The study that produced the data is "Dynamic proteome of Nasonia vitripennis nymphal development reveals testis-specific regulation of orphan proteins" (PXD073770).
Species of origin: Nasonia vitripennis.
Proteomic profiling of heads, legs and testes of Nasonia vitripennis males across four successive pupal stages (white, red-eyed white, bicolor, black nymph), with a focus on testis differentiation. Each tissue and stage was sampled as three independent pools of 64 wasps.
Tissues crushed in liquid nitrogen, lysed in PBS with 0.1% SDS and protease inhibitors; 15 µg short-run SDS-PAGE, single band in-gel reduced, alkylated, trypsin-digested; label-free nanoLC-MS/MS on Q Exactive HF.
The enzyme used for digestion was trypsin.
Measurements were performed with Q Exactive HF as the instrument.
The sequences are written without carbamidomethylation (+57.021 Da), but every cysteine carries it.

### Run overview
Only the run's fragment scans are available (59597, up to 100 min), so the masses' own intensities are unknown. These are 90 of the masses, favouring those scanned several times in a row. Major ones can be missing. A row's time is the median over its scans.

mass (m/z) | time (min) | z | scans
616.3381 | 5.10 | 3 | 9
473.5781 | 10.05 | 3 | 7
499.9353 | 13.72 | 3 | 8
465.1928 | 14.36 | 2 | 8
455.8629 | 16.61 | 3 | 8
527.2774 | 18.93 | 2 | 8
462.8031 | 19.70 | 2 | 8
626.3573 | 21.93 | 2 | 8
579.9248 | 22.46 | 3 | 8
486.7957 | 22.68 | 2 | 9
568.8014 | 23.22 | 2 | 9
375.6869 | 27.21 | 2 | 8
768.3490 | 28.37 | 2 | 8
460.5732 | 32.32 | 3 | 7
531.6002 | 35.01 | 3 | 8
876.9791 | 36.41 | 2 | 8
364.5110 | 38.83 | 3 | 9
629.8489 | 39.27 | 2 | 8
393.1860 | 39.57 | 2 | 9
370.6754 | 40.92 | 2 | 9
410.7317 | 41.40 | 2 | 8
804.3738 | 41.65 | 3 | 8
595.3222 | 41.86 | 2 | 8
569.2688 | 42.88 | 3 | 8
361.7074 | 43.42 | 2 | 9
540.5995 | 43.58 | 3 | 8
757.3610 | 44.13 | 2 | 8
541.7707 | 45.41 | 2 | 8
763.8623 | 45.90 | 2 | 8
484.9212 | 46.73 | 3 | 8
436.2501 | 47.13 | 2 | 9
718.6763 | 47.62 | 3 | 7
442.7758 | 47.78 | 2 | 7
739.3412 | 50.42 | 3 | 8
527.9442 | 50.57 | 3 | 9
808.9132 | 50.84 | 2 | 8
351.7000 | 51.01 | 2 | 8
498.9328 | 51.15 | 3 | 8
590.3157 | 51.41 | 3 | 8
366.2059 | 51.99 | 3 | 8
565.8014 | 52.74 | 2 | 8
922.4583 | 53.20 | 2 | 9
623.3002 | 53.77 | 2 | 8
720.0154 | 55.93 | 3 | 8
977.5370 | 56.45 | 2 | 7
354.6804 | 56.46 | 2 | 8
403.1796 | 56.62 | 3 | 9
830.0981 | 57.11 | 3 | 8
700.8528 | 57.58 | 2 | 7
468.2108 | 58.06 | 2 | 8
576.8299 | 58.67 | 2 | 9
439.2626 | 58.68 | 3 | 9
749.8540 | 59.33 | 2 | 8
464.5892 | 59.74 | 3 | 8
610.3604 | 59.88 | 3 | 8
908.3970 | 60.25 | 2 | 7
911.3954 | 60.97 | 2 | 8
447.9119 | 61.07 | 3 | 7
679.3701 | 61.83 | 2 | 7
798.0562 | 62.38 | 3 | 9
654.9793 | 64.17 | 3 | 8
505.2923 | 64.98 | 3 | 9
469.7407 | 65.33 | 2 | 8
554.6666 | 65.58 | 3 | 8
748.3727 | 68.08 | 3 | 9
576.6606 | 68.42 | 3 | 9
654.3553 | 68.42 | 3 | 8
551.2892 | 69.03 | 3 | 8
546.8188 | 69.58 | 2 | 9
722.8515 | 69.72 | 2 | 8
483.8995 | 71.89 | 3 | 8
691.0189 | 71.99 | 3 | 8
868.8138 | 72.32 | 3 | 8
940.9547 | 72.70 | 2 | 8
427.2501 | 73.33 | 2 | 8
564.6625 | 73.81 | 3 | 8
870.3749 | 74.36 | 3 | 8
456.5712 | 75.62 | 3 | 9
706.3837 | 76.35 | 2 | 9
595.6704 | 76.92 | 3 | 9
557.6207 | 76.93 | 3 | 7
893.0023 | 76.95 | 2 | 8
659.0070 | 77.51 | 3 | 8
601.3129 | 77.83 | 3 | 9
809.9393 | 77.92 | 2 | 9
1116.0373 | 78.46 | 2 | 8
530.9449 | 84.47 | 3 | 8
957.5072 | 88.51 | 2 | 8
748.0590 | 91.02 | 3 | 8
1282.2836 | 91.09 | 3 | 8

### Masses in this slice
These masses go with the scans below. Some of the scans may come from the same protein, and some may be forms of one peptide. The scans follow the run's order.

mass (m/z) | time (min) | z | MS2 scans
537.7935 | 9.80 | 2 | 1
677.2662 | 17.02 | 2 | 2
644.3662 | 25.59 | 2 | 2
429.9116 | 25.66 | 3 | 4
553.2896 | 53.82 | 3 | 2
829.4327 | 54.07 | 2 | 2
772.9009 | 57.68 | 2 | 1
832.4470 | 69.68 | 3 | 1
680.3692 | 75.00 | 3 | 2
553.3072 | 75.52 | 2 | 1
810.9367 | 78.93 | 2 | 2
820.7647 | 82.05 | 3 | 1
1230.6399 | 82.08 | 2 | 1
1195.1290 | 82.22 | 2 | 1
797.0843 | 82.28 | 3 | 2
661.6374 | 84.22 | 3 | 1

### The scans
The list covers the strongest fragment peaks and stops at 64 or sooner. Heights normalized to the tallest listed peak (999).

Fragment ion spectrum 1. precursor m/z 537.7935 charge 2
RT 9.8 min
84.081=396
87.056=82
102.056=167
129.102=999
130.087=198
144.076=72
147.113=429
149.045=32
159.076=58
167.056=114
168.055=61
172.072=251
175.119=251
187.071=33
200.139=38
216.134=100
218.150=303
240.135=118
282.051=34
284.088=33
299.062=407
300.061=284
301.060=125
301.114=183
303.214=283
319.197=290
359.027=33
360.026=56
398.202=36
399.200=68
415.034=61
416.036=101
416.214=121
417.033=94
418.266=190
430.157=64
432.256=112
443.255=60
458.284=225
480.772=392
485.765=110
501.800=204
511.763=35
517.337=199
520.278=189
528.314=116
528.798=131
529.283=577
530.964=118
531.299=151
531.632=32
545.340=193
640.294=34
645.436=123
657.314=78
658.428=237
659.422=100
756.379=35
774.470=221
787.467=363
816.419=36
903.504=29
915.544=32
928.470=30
Top candidate: NGEEKVVTAK
Probability correct: 99%
Could also be: nothing close
From: thioredoxin-disulfide reductase (NADPH) (A0A7M7H1X1)
Labelled peaks:
147.11	y(1)
218.15	y(2)
319.20	y(3)
418.27	y(4)
517.34	y(5)
645.44	y(6)
774.47	y(7)
903.50	y(8)
480.77	y(9)(2+)
172.07	b(2)
301.11	b(3)
430.16	b(4)
657.31	b(6)
756.38	b(7)
928.47	b(9)
129.10	y(1)-H2O
130.09	y(1)-NH3
200.14	y(2)-H2O
443.26	y(8)-H2O(2+)
284.09	b(3)-NH3
640.29	b(6)-NH3
87.06	a(1)
144.08	a(2)
529.28	precursor-NH3(2+)
84.08	immonium K-NH3
102.06	immonium E
Probably co-isolated: ASKELIEKR (2+), giving b(2) 159.08, y(1) 175.12, y(2) 303.21, b(4) 416.21, y(3) 432.26, y(4) 545.34, y(5) 658.43, y(6) 787.47

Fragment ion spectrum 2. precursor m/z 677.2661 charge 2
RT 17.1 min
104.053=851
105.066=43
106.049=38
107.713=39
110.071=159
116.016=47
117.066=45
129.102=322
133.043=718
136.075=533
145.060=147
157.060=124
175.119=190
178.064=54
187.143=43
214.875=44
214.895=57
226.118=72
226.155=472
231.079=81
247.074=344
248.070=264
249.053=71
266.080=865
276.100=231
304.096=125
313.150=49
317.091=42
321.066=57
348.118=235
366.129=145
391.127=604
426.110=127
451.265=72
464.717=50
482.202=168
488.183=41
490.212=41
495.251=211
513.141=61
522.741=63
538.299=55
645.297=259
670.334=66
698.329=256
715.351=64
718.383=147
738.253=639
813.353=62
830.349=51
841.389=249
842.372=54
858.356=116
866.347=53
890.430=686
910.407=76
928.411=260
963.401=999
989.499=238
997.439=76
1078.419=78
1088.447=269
Top candidate: SGMDPKPQSCCS
Probability correct: 99%
Could also be: nothing close
From: thioredoxin-disulfide reductase (NADPH) (A0A7M7H1X1)
Labelled peaks:
106.05	y(1)
266.08	y(2)
426.11	y(3)
513.14	y(4)
738.25	y(6)
866.35	y(7)
963.40	y(8)
482.20	y(8)(2+)
1078.42	y(9)
145.06	b(2)
276.10	b(3)
391.13	b(4)
488.18	b(5)
841.39	b(8)
928.41	b(9)
464.72	b(9)(2+)
1088.45	b(10)
248.07	y(2)-H2O
910.41	b(9)-H2O
117.07	a(2)
226.12	internal PQ
226.16	internal PK
247.07	internal MD
304.10	internal GMD
313.15	internal PQS
321.07	internal CC
451.27	internal PKPQ
538.30	internal PKPQS
698.33	internal PKPQSC
104.05	immonium M
133.04	immonium C(cam)

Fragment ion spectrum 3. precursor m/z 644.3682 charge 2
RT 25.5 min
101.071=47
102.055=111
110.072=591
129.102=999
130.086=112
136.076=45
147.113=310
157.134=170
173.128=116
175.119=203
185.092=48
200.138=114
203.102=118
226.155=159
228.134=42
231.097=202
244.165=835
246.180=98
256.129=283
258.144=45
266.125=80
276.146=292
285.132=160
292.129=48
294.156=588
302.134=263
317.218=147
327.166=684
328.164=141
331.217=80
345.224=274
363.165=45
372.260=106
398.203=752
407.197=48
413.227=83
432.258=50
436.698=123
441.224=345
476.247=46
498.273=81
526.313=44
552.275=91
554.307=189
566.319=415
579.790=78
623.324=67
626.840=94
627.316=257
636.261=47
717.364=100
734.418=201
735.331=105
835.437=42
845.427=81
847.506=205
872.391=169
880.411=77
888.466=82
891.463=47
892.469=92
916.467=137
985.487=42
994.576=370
Top candidate: GVHFIYQAKPK
Probability correct: 90%
Could also be: nothing close
From: thioredoxin-disulfide reductase (NADPH) (A0A7M7H1X1)
Labelled peaks:
147.11	y(1)
244.17	y(2)
372.26	y(3)
734.42	y(6)
847.51	y(7)
994.58	y(8)
566.32	y(9)(2+)
294.16	b(3)
441.22	b(4)
554.31	b(5)
717.36	b(6)
845.43	b(7)
916.47	b(8)
130.09	y(1)-NH3
226.16	y(2)-H2O
276.15	b(3)-H2O
129.10	a(2)
413.23	a(4)
526.31	a(5)
888.47	a(8)
200.14	internal AK
285.13	internal HF
292.13	internal YQ
363.17	internal YQA
476.25	internal IYQA
101.07	immonium Q
110.07	immonium H
136.08	immonium Y

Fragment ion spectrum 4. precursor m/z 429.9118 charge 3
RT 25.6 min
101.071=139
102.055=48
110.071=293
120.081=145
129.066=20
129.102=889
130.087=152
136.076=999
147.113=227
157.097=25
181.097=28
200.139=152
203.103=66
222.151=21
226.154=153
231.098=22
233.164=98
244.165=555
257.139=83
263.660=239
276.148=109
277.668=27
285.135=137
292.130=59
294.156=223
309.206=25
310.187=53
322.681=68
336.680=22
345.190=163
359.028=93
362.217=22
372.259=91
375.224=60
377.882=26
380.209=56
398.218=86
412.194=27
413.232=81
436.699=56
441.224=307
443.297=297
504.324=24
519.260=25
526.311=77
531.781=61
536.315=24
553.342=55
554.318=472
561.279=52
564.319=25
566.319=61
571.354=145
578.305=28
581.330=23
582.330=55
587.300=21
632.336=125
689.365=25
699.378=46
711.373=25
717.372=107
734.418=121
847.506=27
Same neutral mass as scan 3, at another charge and at about the same time. Shared peaks include scan 3's b(4), b(6), y(1), y(2), y(3), y(6), y(7) and y(9)(2+).
Top candidate: GVHFIYQAKPK
Probability correct: 99%
Could also be: nothing close
From: thioredoxin-disulfide reductase (NADPH) (A0A7M7H1X1)
Labelled peaks:
147.11	y(1)
244.17	y(2)
372.26	y(3)
443.30	y(4)
222.15	y(4)(2+)
571.35	y(5)
734.42	y(6)
847.51	y(7)
566.32	y(9)(2+)
377.88	y(9)(3+)
157.10	b(2)
294.16	b(3)
441.22	b(4)
717.37	b(6)
130.09	y(1)-NH3
226.15	y(2)-H2O
277.67	y(5)-NH3(2+)
276.15	b(3)-H2O
129.10	a(2)
413.23	a(4)
200.14	internal AK
257.14	internal HF-CO
285.14	internal HF
292.13	internal YQ
398.22	internal HFI
561.28	internal HFIY
101.07	immonium Q
110.07	immonium H
120.08	immonium F
136.08	immonium Y

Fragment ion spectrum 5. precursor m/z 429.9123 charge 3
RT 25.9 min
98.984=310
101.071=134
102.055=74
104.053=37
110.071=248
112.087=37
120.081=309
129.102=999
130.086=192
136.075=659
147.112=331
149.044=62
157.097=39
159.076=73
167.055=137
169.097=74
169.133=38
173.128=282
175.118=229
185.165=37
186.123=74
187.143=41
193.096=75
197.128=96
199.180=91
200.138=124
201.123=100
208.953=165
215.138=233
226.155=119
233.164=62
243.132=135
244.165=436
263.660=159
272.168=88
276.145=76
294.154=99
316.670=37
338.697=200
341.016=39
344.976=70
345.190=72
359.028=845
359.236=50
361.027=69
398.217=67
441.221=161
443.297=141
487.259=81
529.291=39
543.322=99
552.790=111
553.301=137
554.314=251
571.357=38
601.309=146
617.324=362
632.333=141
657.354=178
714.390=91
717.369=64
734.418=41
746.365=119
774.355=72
Same precursor as scan 4 and at about the same time. Recurring here: scan 4's b(3), b(4), b(6), y(1), y(2), y(4), y(5) and y(6).
Top candidate: GVHFIYQAKPK
Probability correct: 99%
Could also be: nothing close
From: thioredoxin-disulfide reductase (NADPH) (A0A7M7H1X1)
Labelled peaks:
147.11	y(1)
244.17	y(2)
443.30	y(4)
571.36	y(5)
734.42	y(6)
157.10	b(2)
294.15	b(3)
441.22	b(4)
717.37	b(6)
130.09	y(1)-NH3
226.16	y(2)-H2O
276.15	b(3)-H2O
129.10	a(2)
200.14	internal AK
398.22	internal HFI
101.07	immonium Q
110.07	immonium H
120.08	immonium F
136.08	immonium Y

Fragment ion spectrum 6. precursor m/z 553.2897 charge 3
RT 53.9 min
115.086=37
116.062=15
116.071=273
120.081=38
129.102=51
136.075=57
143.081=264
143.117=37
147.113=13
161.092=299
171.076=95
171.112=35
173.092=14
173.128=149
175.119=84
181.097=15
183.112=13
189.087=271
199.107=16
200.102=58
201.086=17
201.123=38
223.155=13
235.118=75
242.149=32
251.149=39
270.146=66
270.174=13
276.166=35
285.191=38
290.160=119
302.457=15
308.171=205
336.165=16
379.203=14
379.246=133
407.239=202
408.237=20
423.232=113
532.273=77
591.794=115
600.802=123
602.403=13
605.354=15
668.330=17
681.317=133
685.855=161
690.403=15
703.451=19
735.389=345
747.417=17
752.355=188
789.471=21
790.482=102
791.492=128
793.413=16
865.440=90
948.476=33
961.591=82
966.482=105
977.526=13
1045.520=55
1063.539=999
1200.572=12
Top candidate: STVGIHPTIAEEFTR
Probability correct: 99%
Could also be: nothing close
From: thioredoxin-disulfide reductase (NADPH) (A0A7M7H1X1)
Labelled peaks:
175.12	y(1)
276.17	y(2)
423.23	y(3)
681.32	y(5)
752.36	y(6)
865.44	y(7)
966.48	y(8)
1063.54	y(9)
532.27	y(9)(2+)
600.80	y(10)(2+)
685.86	y(12)(2+)
735.39	y(13)(2+)
189.09	b(2)
793.41	b(8)
948.48	y(8)-H2O
1045.52	y(9)-H2O
591.79	y(10)-H2O(2+)
171.08	b(2)-H2O
270.15	b(3)-H2O
161.09	a(2)
143.12	internal GI-CO
171.11	internal GI
173.09	internal AE-CO
173.13	internal TV-CO
181.10	internal PT-H2O
183.11	internal TV-H2O
199.11	internal PT
201.09	internal AE
201.12	internal TV
223.16	internal IH-CO
235.12	internal HP
251.15	internal IH
308.17	internal GIH
336.17	internal HPT
407.24	internal VGIH
120.08	immonium F

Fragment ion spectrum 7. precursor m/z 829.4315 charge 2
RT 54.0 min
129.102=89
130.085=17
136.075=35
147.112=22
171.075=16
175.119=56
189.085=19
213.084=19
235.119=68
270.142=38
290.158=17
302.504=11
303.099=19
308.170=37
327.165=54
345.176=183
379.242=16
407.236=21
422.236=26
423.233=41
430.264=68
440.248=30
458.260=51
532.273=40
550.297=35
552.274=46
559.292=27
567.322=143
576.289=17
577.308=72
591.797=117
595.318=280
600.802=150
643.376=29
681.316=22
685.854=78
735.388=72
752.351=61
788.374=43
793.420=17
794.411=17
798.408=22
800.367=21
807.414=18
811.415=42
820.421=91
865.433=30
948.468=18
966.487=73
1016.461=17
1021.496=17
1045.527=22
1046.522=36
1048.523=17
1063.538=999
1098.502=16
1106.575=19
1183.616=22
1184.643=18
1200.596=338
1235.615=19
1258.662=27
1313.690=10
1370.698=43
Same neutral mass as scan 6, at another charge and at about the same time. Recurring here: that scan's y(6), y(7), y(8), y(9), y(9)(2+), y(10)(2+), y(12)(2+) and y(13)(2+).
Top candidate: STVGIHPTIAEEFTR
Probability correct: 99%
Could also be: nothing close
From: thioredoxin-disulfide reductase (NADPH) (A0A7M7H1X1)
Labelled peaks:
175.12	y(1)
423.23	y(3)
552.27	y(4)
681.32	y(5)
752.35	y(6)
865.43	y(7)
966.49	y(8)
1063.54	y(9)
532.27	y(9)(2+)
1200.60	y(10)
600.80	y(10)(2+)
1313.69	y(11)
1370.70	y(12)
685.85	y(12)(2+)
735.39	y(13)(2+)
189.09	b(2)
345.18	b(4)
458.26	b(5)
595.32	b(6)
793.42	b(8)
1106.58	b(11)
1235.62	b(12)
948.47	y(8)-H2O
1045.53	y(9)-H2O
1046.52	y(9)-NH3
591.80	y(10)-H2O(2+)
171.08	b(2)-H2O
270.14	b(3)-H2O
327.17	b(4)-H2O
440.25	b(5)-H2O
577.31	b(6)-H2O
430.26	a(5)
567.32	a(6)
820.42	precursor-H2O(2+)
235.12	internal HP
308.17	internal GIH
407.24	internal VGIH

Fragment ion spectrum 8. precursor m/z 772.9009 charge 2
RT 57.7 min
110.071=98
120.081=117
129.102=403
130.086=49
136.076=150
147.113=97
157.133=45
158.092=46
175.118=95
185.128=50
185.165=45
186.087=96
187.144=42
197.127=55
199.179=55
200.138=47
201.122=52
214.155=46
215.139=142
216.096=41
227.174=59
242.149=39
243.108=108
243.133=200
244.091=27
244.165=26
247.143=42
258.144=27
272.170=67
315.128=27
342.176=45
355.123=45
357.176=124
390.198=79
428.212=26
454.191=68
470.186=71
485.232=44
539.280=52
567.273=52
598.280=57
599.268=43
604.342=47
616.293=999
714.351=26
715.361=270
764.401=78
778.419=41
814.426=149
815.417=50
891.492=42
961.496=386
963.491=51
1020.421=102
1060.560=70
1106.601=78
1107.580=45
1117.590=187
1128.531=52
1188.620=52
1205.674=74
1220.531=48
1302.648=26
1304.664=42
Top candidate: LENAGVFVVPENEK
Probability correct: 99%
Could also be: nothing close
From: thioredoxin-disulfide reductase (NADPH) (A0A7M7H1X1)
Labelled peaks:
147.11	y(1)
390.20	y(3)
616.29	y(5)
715.36	y(6)
814.43	y(7)
961.50	y(8)
1060.56	y(9)
1117.59	y(10)
1188.62	y(11)
1302.65	y(12)
243.13	b(2)
357.18	b(3)
428.21	b(4)
485.23	b(5)
129.10	y(1)-H2O
130.09	y(1)-NH3
258.14	y(2)-H2O
598.28	y(5)-H2O
599.27	y(5)-NH3
567.27	b(6)-NH3
714.35	b(7)-NH3
215.14	a(2)
158.09	internal NA-CO
186.09	internal NA
197.13	internal VP
216.10	internal EN-CO
243.11	internal NAG
244.09	internal EN
247.14	internal VF
315.13	internal ENA
342.18	internal NAGV
470.19	internal PENE
120.08	immonium F

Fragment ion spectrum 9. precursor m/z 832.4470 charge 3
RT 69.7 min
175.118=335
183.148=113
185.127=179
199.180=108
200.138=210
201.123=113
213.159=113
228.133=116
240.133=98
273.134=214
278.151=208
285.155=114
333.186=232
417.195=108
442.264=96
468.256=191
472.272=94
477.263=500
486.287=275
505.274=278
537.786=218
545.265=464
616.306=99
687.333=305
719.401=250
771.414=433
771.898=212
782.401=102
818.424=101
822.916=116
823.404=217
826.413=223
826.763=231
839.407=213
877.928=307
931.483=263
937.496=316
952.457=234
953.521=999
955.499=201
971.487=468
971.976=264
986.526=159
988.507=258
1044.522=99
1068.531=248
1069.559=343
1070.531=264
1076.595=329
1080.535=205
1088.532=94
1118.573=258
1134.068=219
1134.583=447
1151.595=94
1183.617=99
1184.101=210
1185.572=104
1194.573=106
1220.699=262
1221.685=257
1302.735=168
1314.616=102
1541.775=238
Top candidate: KVEYINALGYFKDPHTIGGIMK with an M+1 precursor
Probability correct: 99%
Could also be: nothing close
From: thioredoxin-disulfide reductase (NADPH) (A0A7M7H1X1)
Labelled peaks:
278.15	y(2)
505.27	y(5)
719.40	y(7)
953.52	y(9)
477.26	y(9)(2+)
1068.53	y(10)
782.40	y(14)(2+)
931.48	y(17)(2+)
1069.56	y(19)(2+)
1134.07	y(20)(2+)
1183.62	y(21)(2+)
818.42	b(7)
1151.60	b(10)
1541.78	b(13)
771.41	b(13)(2+)
468.26	y(9)-H2O(2+)
1134.58	b(10)-NH3
986.53	b(17)-H2O(2+)
826.41	precursor-NH3(3+)
228.13	internal IGG

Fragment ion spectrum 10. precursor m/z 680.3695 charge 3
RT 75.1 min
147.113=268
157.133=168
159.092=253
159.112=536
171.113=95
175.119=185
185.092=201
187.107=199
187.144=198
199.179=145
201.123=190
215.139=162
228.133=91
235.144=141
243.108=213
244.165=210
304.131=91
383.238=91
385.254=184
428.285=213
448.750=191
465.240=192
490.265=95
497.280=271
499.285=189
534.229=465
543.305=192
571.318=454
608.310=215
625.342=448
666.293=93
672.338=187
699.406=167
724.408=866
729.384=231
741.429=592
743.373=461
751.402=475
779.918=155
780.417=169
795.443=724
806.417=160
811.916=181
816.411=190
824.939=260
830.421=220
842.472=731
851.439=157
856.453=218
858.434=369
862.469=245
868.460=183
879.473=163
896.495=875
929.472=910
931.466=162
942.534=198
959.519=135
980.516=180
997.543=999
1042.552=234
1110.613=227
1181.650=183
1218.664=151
Top candidate: SVKIDWEALTTAVQNHVK
Probability correct: 99%
Could also be: nothing close
From: thioredoxin-disulfide reductase (NADPH) (A0A7M7H1X1)
Labelled peaks:
147.11	y(1)
383.24	y(3)
497.28	y(4)
625.34	y(5)
724.41	y(6)
795.44	y(7)
896.50	y(8)
448.75	y(8)(2+)
997.54	y(9)
1110.61	y(10)
1181.65	y(11)
806.42	y(14)(2+)
187.11	b(2)
428.29	b(4)
543.31	b(5)
729.38	b(6)
858.43	b(7)
929.47	b(8)
465.24	b(8)(2+)
1042.55	b(9)
608.31	y(5)-NH3
879.47	y(8)-NH3
980.52	y(9)-NH3
490.27	y(9)-H2O(2+)
159.11	a(2)
171.11	internal AV
187.14	internal LT-CO
215.14	internal LT
228.13	internal VQ
243.11	internal QN
159.09	immonium W

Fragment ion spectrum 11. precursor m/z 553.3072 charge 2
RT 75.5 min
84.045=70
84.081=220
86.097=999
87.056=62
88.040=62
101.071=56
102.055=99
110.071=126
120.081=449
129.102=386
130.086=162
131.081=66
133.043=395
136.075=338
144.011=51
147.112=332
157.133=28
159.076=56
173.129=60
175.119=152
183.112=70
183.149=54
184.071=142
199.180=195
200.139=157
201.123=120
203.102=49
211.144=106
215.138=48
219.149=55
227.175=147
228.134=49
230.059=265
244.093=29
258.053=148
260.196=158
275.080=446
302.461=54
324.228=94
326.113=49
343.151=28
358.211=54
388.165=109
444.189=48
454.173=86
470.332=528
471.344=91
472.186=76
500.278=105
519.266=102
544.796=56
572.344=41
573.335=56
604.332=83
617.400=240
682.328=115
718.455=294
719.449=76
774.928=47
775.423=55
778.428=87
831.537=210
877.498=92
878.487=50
Top candidate: CNLTFPLLK
Probability correct: 99%
Could also be: nothing close
From: thioredoxin-disulfide reductase (NADPH) (A0A7M7H1X1)
Labelled peaks:
147.11	y(1)
260.20	y(2)
470.33	y(4)
617.40	y(5)
718.46	y(6)
831.54	y(7)
275.08	b(2)
388.17	b(3)
129.10	y(1)-H2O
130.09	y(1)-NH3
258.05	b(2)-NH3
472.19	b(4)-NH3
133.04	a(1)
544.80	precursor-NH3(2+)
183.15	internal PL-CO
199.18	internal LL-CO
200.14	internal NL-CO
211.14	internal PL
215.14	internal LT
227.18	internal LL
228.13	internal NL
324.23	internal PLL
358.21	internal FPL
84.08	immonium K-NH3
86.10	immonium L/I
87.06	immonium N
120.08	immonium F

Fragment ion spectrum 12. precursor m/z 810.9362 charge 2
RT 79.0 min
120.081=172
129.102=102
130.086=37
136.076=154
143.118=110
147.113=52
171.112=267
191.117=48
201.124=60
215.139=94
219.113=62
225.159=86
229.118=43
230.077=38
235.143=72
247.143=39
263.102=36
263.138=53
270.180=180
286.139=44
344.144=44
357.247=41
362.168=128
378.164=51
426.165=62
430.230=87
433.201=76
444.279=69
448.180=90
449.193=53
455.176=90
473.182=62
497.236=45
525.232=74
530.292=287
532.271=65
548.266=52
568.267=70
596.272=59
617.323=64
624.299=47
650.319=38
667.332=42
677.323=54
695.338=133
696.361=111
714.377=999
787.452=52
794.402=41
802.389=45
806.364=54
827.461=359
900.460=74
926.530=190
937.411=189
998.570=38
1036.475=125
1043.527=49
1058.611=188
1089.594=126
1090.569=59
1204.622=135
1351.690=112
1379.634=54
Top candidate: VAVFDYVIPSPQGTK
Probability correct: 99%
Could also be: nothing close
From: thioredoxin-disulfide reductase (NADPH) (A0A7M7H1X1)
Labelled peaks:
147.11	y(1)
530.29	y(5)
617.32	y(6)
714.38	y(7)
827.46	y(8)
926.53	y(9)
1089.59	y(10)
1204.62	y(11)
1351.69	y(12)
171.11	b(2)
270.18	b(3)
532.27	b(5)
695.34	b(6)
794.40	b(7)
129.10	y(1)-H2O
130.09	y(1)-NH3
696.36	y(7)-H2O
677.32	b(6)-H2O
143.12	a(2)
235.14	internal YV-CO
247.14	internal VF
263.10	internal FD
263.14	internal YV
362.17	internal VFD
378.16	internal DYV
426.17	internal FDY
525.23	internal VFDY
120.08	immonium F
136.08	immonium Y
Probably co-isolated: FANDIGTITLESPIK (2+), giving b(2) 219.11, y(3) 357.25, y(4) 444.28, b(4) 448.18, y(7) 787.45, y(10) 1058.61

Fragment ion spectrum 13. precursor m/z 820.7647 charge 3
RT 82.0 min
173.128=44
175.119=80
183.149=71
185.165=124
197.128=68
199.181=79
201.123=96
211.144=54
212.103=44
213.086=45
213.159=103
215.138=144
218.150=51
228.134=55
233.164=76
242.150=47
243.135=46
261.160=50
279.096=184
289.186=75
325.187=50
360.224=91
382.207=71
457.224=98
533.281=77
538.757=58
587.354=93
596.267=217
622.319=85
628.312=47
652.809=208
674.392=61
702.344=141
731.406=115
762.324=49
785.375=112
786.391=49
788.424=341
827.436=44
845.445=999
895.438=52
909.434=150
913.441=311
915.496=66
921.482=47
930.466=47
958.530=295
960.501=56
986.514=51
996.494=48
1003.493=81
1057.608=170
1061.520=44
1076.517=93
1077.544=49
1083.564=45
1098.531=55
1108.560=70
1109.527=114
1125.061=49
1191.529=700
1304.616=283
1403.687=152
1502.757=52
Top candidate: PPIADQYQYDLVVLGGGSGGLAAAK
Probability correct: 99%
Could also be: nothing close
From: thioredoxin-disulfide reductase (NADPH) (A0A7M7H1X1)
Labelled peaks:
218.15	y(2)
289.19	y(3)
360.22	y(4)
587.35	y(7)
674.39	y(8)
731.41	y(9)
788.42	y(10)
845.45	y(11)
958.53	y(12)
1057.61	y(13)
622.32	b(6)
785.38	b(7)
913.44	b(8)
1076.52	b(9)
1191.53	b(10)
1304.62	b(11)
1403.69	b(12)
1502.76	b(13)
201.12	y(2)-NH3
827.44	y(11)-H2O
1125.06	y(23)-NH3(2+)
895.44	b(8)-H2O
183.15	internal PI-CO
185.17	internal LV-CO
211.14	internal PI
213.16	internal LV
228.13	internal LGG
242.15	internal GLA
279.10	internal YD

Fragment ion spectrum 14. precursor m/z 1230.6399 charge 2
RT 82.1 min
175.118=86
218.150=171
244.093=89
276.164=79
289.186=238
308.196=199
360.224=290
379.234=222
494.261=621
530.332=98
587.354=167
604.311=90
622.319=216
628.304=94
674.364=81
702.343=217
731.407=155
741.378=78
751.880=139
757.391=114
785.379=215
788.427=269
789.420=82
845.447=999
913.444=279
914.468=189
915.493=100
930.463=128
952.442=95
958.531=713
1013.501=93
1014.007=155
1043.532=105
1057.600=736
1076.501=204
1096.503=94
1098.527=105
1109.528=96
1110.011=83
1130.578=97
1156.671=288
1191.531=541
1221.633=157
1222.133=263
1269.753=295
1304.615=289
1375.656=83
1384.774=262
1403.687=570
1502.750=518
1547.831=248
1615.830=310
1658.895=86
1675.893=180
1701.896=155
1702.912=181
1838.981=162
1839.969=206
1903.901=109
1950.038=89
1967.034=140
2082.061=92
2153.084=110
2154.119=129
The same neutral mass as scan 13, in a different charge state and at about the same time. Shared peaks include that scan's y(3), y(4), y(7), y(9), y(10), y(11), y(12) and y(13).
Top candidate: PPIADQYQYDLVVLGGGSGGLAAAK
Probability correct: 99%
Could also be: nothing close
From: thioredoxin-disulfide reductase (NADPH) (A0A7M7H1X1)
Labelled peaks:
218.15	y(2)
289.19	y(3)
360.22	y(4)
530.33	y(6)
587.35	y(7)
731.41	y(9)
788.43	y(10)
845.45	y(11)
958.53	y(12)
1057.60	y(13)
1156.67	y(14)
1269.75	y(15)
1384.77	y(16)
1547.83	y(17)
1675.89	y(18)
1838.98	y(19)
1967.03	y(20)
2082.06	y(21)
2153.08	y(22)
308.20	b(3)
379.23	b(4)
494.26	b(5)
622.32	b(6)
785.38	b(7)
913.44	b(8)
1076.50	b(9)
1191.53	b(10)
1304.62	b(11)
1403.69	b(12)
1502.75	b(13)
1615.83	b(14)
1658.90	y(18)-NH3
604.31	b(6)-H2O
757.39	a(7)
1221.63	precursor-H2O(2+)
1222.13	precursor-NH3(2+)
244.09	internal DQ

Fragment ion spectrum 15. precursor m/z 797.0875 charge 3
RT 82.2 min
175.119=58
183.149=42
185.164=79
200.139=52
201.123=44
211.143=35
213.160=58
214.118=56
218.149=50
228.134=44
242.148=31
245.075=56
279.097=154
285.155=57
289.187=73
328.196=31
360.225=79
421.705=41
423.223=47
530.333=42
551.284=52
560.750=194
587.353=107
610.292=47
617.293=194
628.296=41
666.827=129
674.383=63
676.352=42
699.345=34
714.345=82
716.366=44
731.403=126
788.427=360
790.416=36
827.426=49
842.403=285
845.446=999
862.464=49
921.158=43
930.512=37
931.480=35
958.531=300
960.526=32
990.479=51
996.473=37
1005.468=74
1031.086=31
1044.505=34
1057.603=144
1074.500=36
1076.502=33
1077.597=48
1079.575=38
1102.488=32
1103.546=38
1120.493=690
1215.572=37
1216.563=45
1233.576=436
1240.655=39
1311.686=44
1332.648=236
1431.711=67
Top candidate: PPIDQYQYDLVVLGGGSGGLAAAK
Probability correct: 99%
Could also be: nothing close
From: a variant or close relative of thioredoxin-disulfide reductase (NADPH) (A0A7M7H1X1)
Labelled peaks:
218.15	y(2)
289.19	y(3)
360.23	y(4)
530.33	y(6)
587.35	y(7)
674.38	y(8)
731.40	y(9)
788.43	y(10)
845.45	y(11)
958.53	y(12)
1057.60	y(13)
423.22	b(4)
551.28	b(5)
714.35	b(6)
842.40	b(7)
1005.47	b(8)
1120.49	b(9)
1233.58	b(10)
1332.65	b(11)
1431.71	b(12)
201.12	y(2)-NH3
1102.49	b(9)-H2O
1215.57	b(10)-H2O
1216.56	b(10)-NH3
183.15	internal PI-CO
185.16	internal LV-CO
211.14	internal PI
213.16	internal LV
214.12	internal AAA
228.13	internal LGG
242.15	internal GLA
279.10	internal YD
285.16	internal LGGG
617.29	internal PIDQY
Probably co-isolated: KAQPSLKPLIAYFEGELNKLK (3+), giving b(2) 200.14, b(3) 328.20, y(9) 1077.60, y(10) 1240.66, y(11) 1311.69

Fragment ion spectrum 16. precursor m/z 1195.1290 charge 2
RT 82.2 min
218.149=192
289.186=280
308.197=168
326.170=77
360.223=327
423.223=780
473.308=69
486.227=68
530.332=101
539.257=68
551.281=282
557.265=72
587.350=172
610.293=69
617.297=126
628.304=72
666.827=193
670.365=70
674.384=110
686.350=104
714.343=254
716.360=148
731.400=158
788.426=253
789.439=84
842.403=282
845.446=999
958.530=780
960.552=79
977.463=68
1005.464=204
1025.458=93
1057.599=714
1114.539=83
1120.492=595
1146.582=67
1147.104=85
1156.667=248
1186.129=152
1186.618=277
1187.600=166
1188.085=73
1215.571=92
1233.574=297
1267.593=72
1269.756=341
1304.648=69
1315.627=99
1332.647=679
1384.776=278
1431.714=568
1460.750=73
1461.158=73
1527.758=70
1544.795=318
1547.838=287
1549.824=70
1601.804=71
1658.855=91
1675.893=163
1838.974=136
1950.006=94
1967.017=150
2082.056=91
Same neutral mass as scan 15, at another charge and at about the same time. Recurring here: that scan's y(6), y(7), y(8), y(9), y(10), y(11), y(12) and y(13).
Top candidate: PPIDQYQYDLVVLGGGSGGLAAAK
Probability correct: 99%
Could also be: nothing close
From: a variant or close relative of thioredoxin-disulfide reductase (NADPH) (A0A7M7H1X1)
Labelled peaks:
218.15	y(2)
289.19	y(3)
360.22	y(4)
473.31	y(5)
530.33	y(6)
587.35	y(7)
674.38	y(8)
731.40	y(9)
788.43	y(10)
845.45	y(11)
958.53	y(12)
1057.60	y(13)
1156.67	y(14)
1269.76	y(15)
1384.78	y(16)
1547.84	y(17)
1675.89	y(18)
1838.97	y(19)
1967.02	y(20)
2082.06	y(21)
308.20	b(3)
423.22	b(4)
551.28	b(5)
714.34	b(6)
842.40	b(7)
1005.46	b(8)
1120.49	b(9)
1233.57	b(10)
1332.65	b(11)
1431.71	b(12)
1544.80	b(13)
1601.80	b(14)
1950.01	y(20)-NH3
1215.57	b(10)-H2O
1315.63	b(11)-NH3
1527.76	b(13)-NH3
686.35	a(6)
1304.65	a(11)
1186.62	precursor-NH3(2+)
326.17	internal PID

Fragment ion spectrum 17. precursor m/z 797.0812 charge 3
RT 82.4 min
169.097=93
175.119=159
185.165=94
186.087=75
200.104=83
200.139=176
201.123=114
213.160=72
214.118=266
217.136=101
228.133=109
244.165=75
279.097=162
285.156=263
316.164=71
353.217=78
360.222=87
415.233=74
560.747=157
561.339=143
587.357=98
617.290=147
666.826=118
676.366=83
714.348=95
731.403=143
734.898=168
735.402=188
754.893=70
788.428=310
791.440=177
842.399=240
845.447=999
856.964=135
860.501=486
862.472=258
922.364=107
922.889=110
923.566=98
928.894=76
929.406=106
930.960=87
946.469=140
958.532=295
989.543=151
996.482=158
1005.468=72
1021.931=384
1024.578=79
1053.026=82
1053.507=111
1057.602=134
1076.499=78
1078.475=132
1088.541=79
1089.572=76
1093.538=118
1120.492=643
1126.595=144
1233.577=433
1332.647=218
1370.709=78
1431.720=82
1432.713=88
Same precursor as scan 15 and at about the same time. The peaks in common include scan 15's b(12), y(4), y(7), y(9), y(10), y(11), y(12) and y(13).
Top candidate: PPIDQYQYDLVVLGGGSGGLAAAK
Probability correct: 99%
Could also be: nothing close
From: a variant or close relative of thioredoxin-disulfide reductase (NADPH) (A0A7M7H1X1)
Labelled peaks:
360.22	y(4)
587.36	y(7)
731.40	y(9)
788.43	y(10)
845.45	y(11)
958.53	y(12)
1057.60	y(13)
714.35	b(6)
842.40	b(7)
1005.47	b(8)
1120.49	b(9)
1233.58	b(10)
1332.65	b(11)
1431.72	b(12)
200.14	y(2)-H2O
201.12	y(2)-NH3
1089.57	y(22)-NH3(2+)
214.12	internal AAA
228.13	internal LGG
285.16	internal LGGG
617.29	internal PIDQY
1432.71	b(12) M+1

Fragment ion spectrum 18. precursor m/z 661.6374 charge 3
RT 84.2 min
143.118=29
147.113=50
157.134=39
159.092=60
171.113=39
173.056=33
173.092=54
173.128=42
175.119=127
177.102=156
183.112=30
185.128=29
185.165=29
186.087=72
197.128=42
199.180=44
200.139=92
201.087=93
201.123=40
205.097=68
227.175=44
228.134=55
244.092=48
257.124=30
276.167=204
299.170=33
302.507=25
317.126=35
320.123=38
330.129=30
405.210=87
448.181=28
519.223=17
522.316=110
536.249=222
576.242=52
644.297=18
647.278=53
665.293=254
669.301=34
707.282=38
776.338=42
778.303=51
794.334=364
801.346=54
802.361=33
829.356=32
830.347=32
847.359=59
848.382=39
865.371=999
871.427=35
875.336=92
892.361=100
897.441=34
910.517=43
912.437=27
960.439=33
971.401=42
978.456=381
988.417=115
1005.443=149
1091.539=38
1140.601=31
Top candidate: GFDQQMANIIAEEMETR
Probability correct: 99%
Could also be: nothing close
From: thioredoxin-disulfide reductase (NADPH) (A0A7M7H1X1)
Labelled peaks:
175.12	y(1)
276.17	y(2)
405.21	y(3)
536.25	y(4)
665.29	y(5)
794.33	y(6)
865.37	y(7)
978.46	y(8)
1091.54	y(9)
205.10	b(2)
320.12	b(3)
448.18	b(4)
576.24	b(5)
707.28	b(6)
892.36	b(8)
1005.44	b(9)
519.22	y(4)-NH3
647.28	y(5)-H2O
847.36	y(7)-H2O
960.44	y(8)-H2O
875.34	b(8)-NH3
988.42	b(9)-NH3
177.10	a(2)
157.13	internal IA-CO
173.09	internal AE-CO
185.13	internal IA
186.09	internal AN
199.18	internal II-CO
200.14	internal NI-CO
201.09	internal AE
227.18	internal II
228.13	internal NI
244.09	internal DQ
257.12	internal QQ
299.17	internal ANI
317.13	internal MAN
330.13	internal AEE

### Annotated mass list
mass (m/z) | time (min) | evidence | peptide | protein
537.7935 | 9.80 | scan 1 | NGEEKVVTAK | thioredoxin-disulfide reductase (NADPH) (A0A7M7H1X1)
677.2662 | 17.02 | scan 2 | SGMDPKPQSCCS | thioredoxin-disulfide reductase (NADPH) (A0A7M7H1X1)
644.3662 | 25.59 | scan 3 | GVHFIYQAKPK | thioredoxin-disulfide reductase (NADPH) (A0A7M7H1X1)
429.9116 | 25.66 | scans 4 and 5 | GVHFIYQAKPK | thioredoxin-disulfide reductase (NADPH) (A0A7M7H1X1)
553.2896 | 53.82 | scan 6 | STVGIHPTIAEEFTR | thioredoxin-disulfide reductase (NADPH) (A0A7M7H1X1)
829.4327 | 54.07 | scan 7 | STVGIHPTIAEEFTR | thioredoxin-disulfide reductase (NADPH) (A0A7M7H1X1)
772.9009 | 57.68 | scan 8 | LENAGVFVVPENEK | thioredoxin-disulfide reductase (NADPH) (A0A7M7H1X1)
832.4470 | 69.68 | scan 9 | KVEYINALGYFKDPHTIGGIMK with an M+1 precursor | thioredoxin-disulfide reductase (NADPH) (A0A7M7H1X1)
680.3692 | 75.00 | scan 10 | SVKIDWEALTTAVQNHVK | thioredoxin-disulfide reductase (NADPH) (A0A7M7H1X1)
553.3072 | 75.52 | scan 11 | CNLTFPLLK | thioredoxin-disulfide reductase (NADPH) (A0A7M7H1X1)
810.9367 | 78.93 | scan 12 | VAVFDYVIPSPQGTK | thioredoxin-disulfide reductase (NADPH) (A0A7M7H1X1)
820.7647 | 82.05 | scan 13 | PPIADQYQYDLVVLGGGSGGLAAAK | thioredoxin-disulfide reductase (NADPH) (A0A7M7H1X1)
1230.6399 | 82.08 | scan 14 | PPIADQYQYDLVVLGGGSGGLAAAK | thioredoxin-disulfide reductase (NADPH) (A0A7M7H1X1)
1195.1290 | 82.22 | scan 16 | PPIDQYQYDLVVLGGGSGGLAAAK | a variant or close relative of thioredoxin-disulfide reductase (NADPH) (A0A7M7H1X1)
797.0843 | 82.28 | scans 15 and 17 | PPIDQYQYDLVVLGGGSGGLAAAK | a variant or close relative of thioredoxin-disulfide reductase (NADPH) (A0A7M7H1X1)
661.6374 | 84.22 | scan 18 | GFDQQMANIIAEEMETR | thioredoxin-disulfide reductase (NADPH) (A0A7M7H1X1)

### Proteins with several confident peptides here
- Scans 1, 2, 3, 4, 5, 6, 7, 8, 9, 10, 11, 12, 13, 14, 15, 16, 17 and 18: 12 peptides of thioredoxin-disulfide reductase (NADPH) (A0A7M7H1X1) or of its close relatives.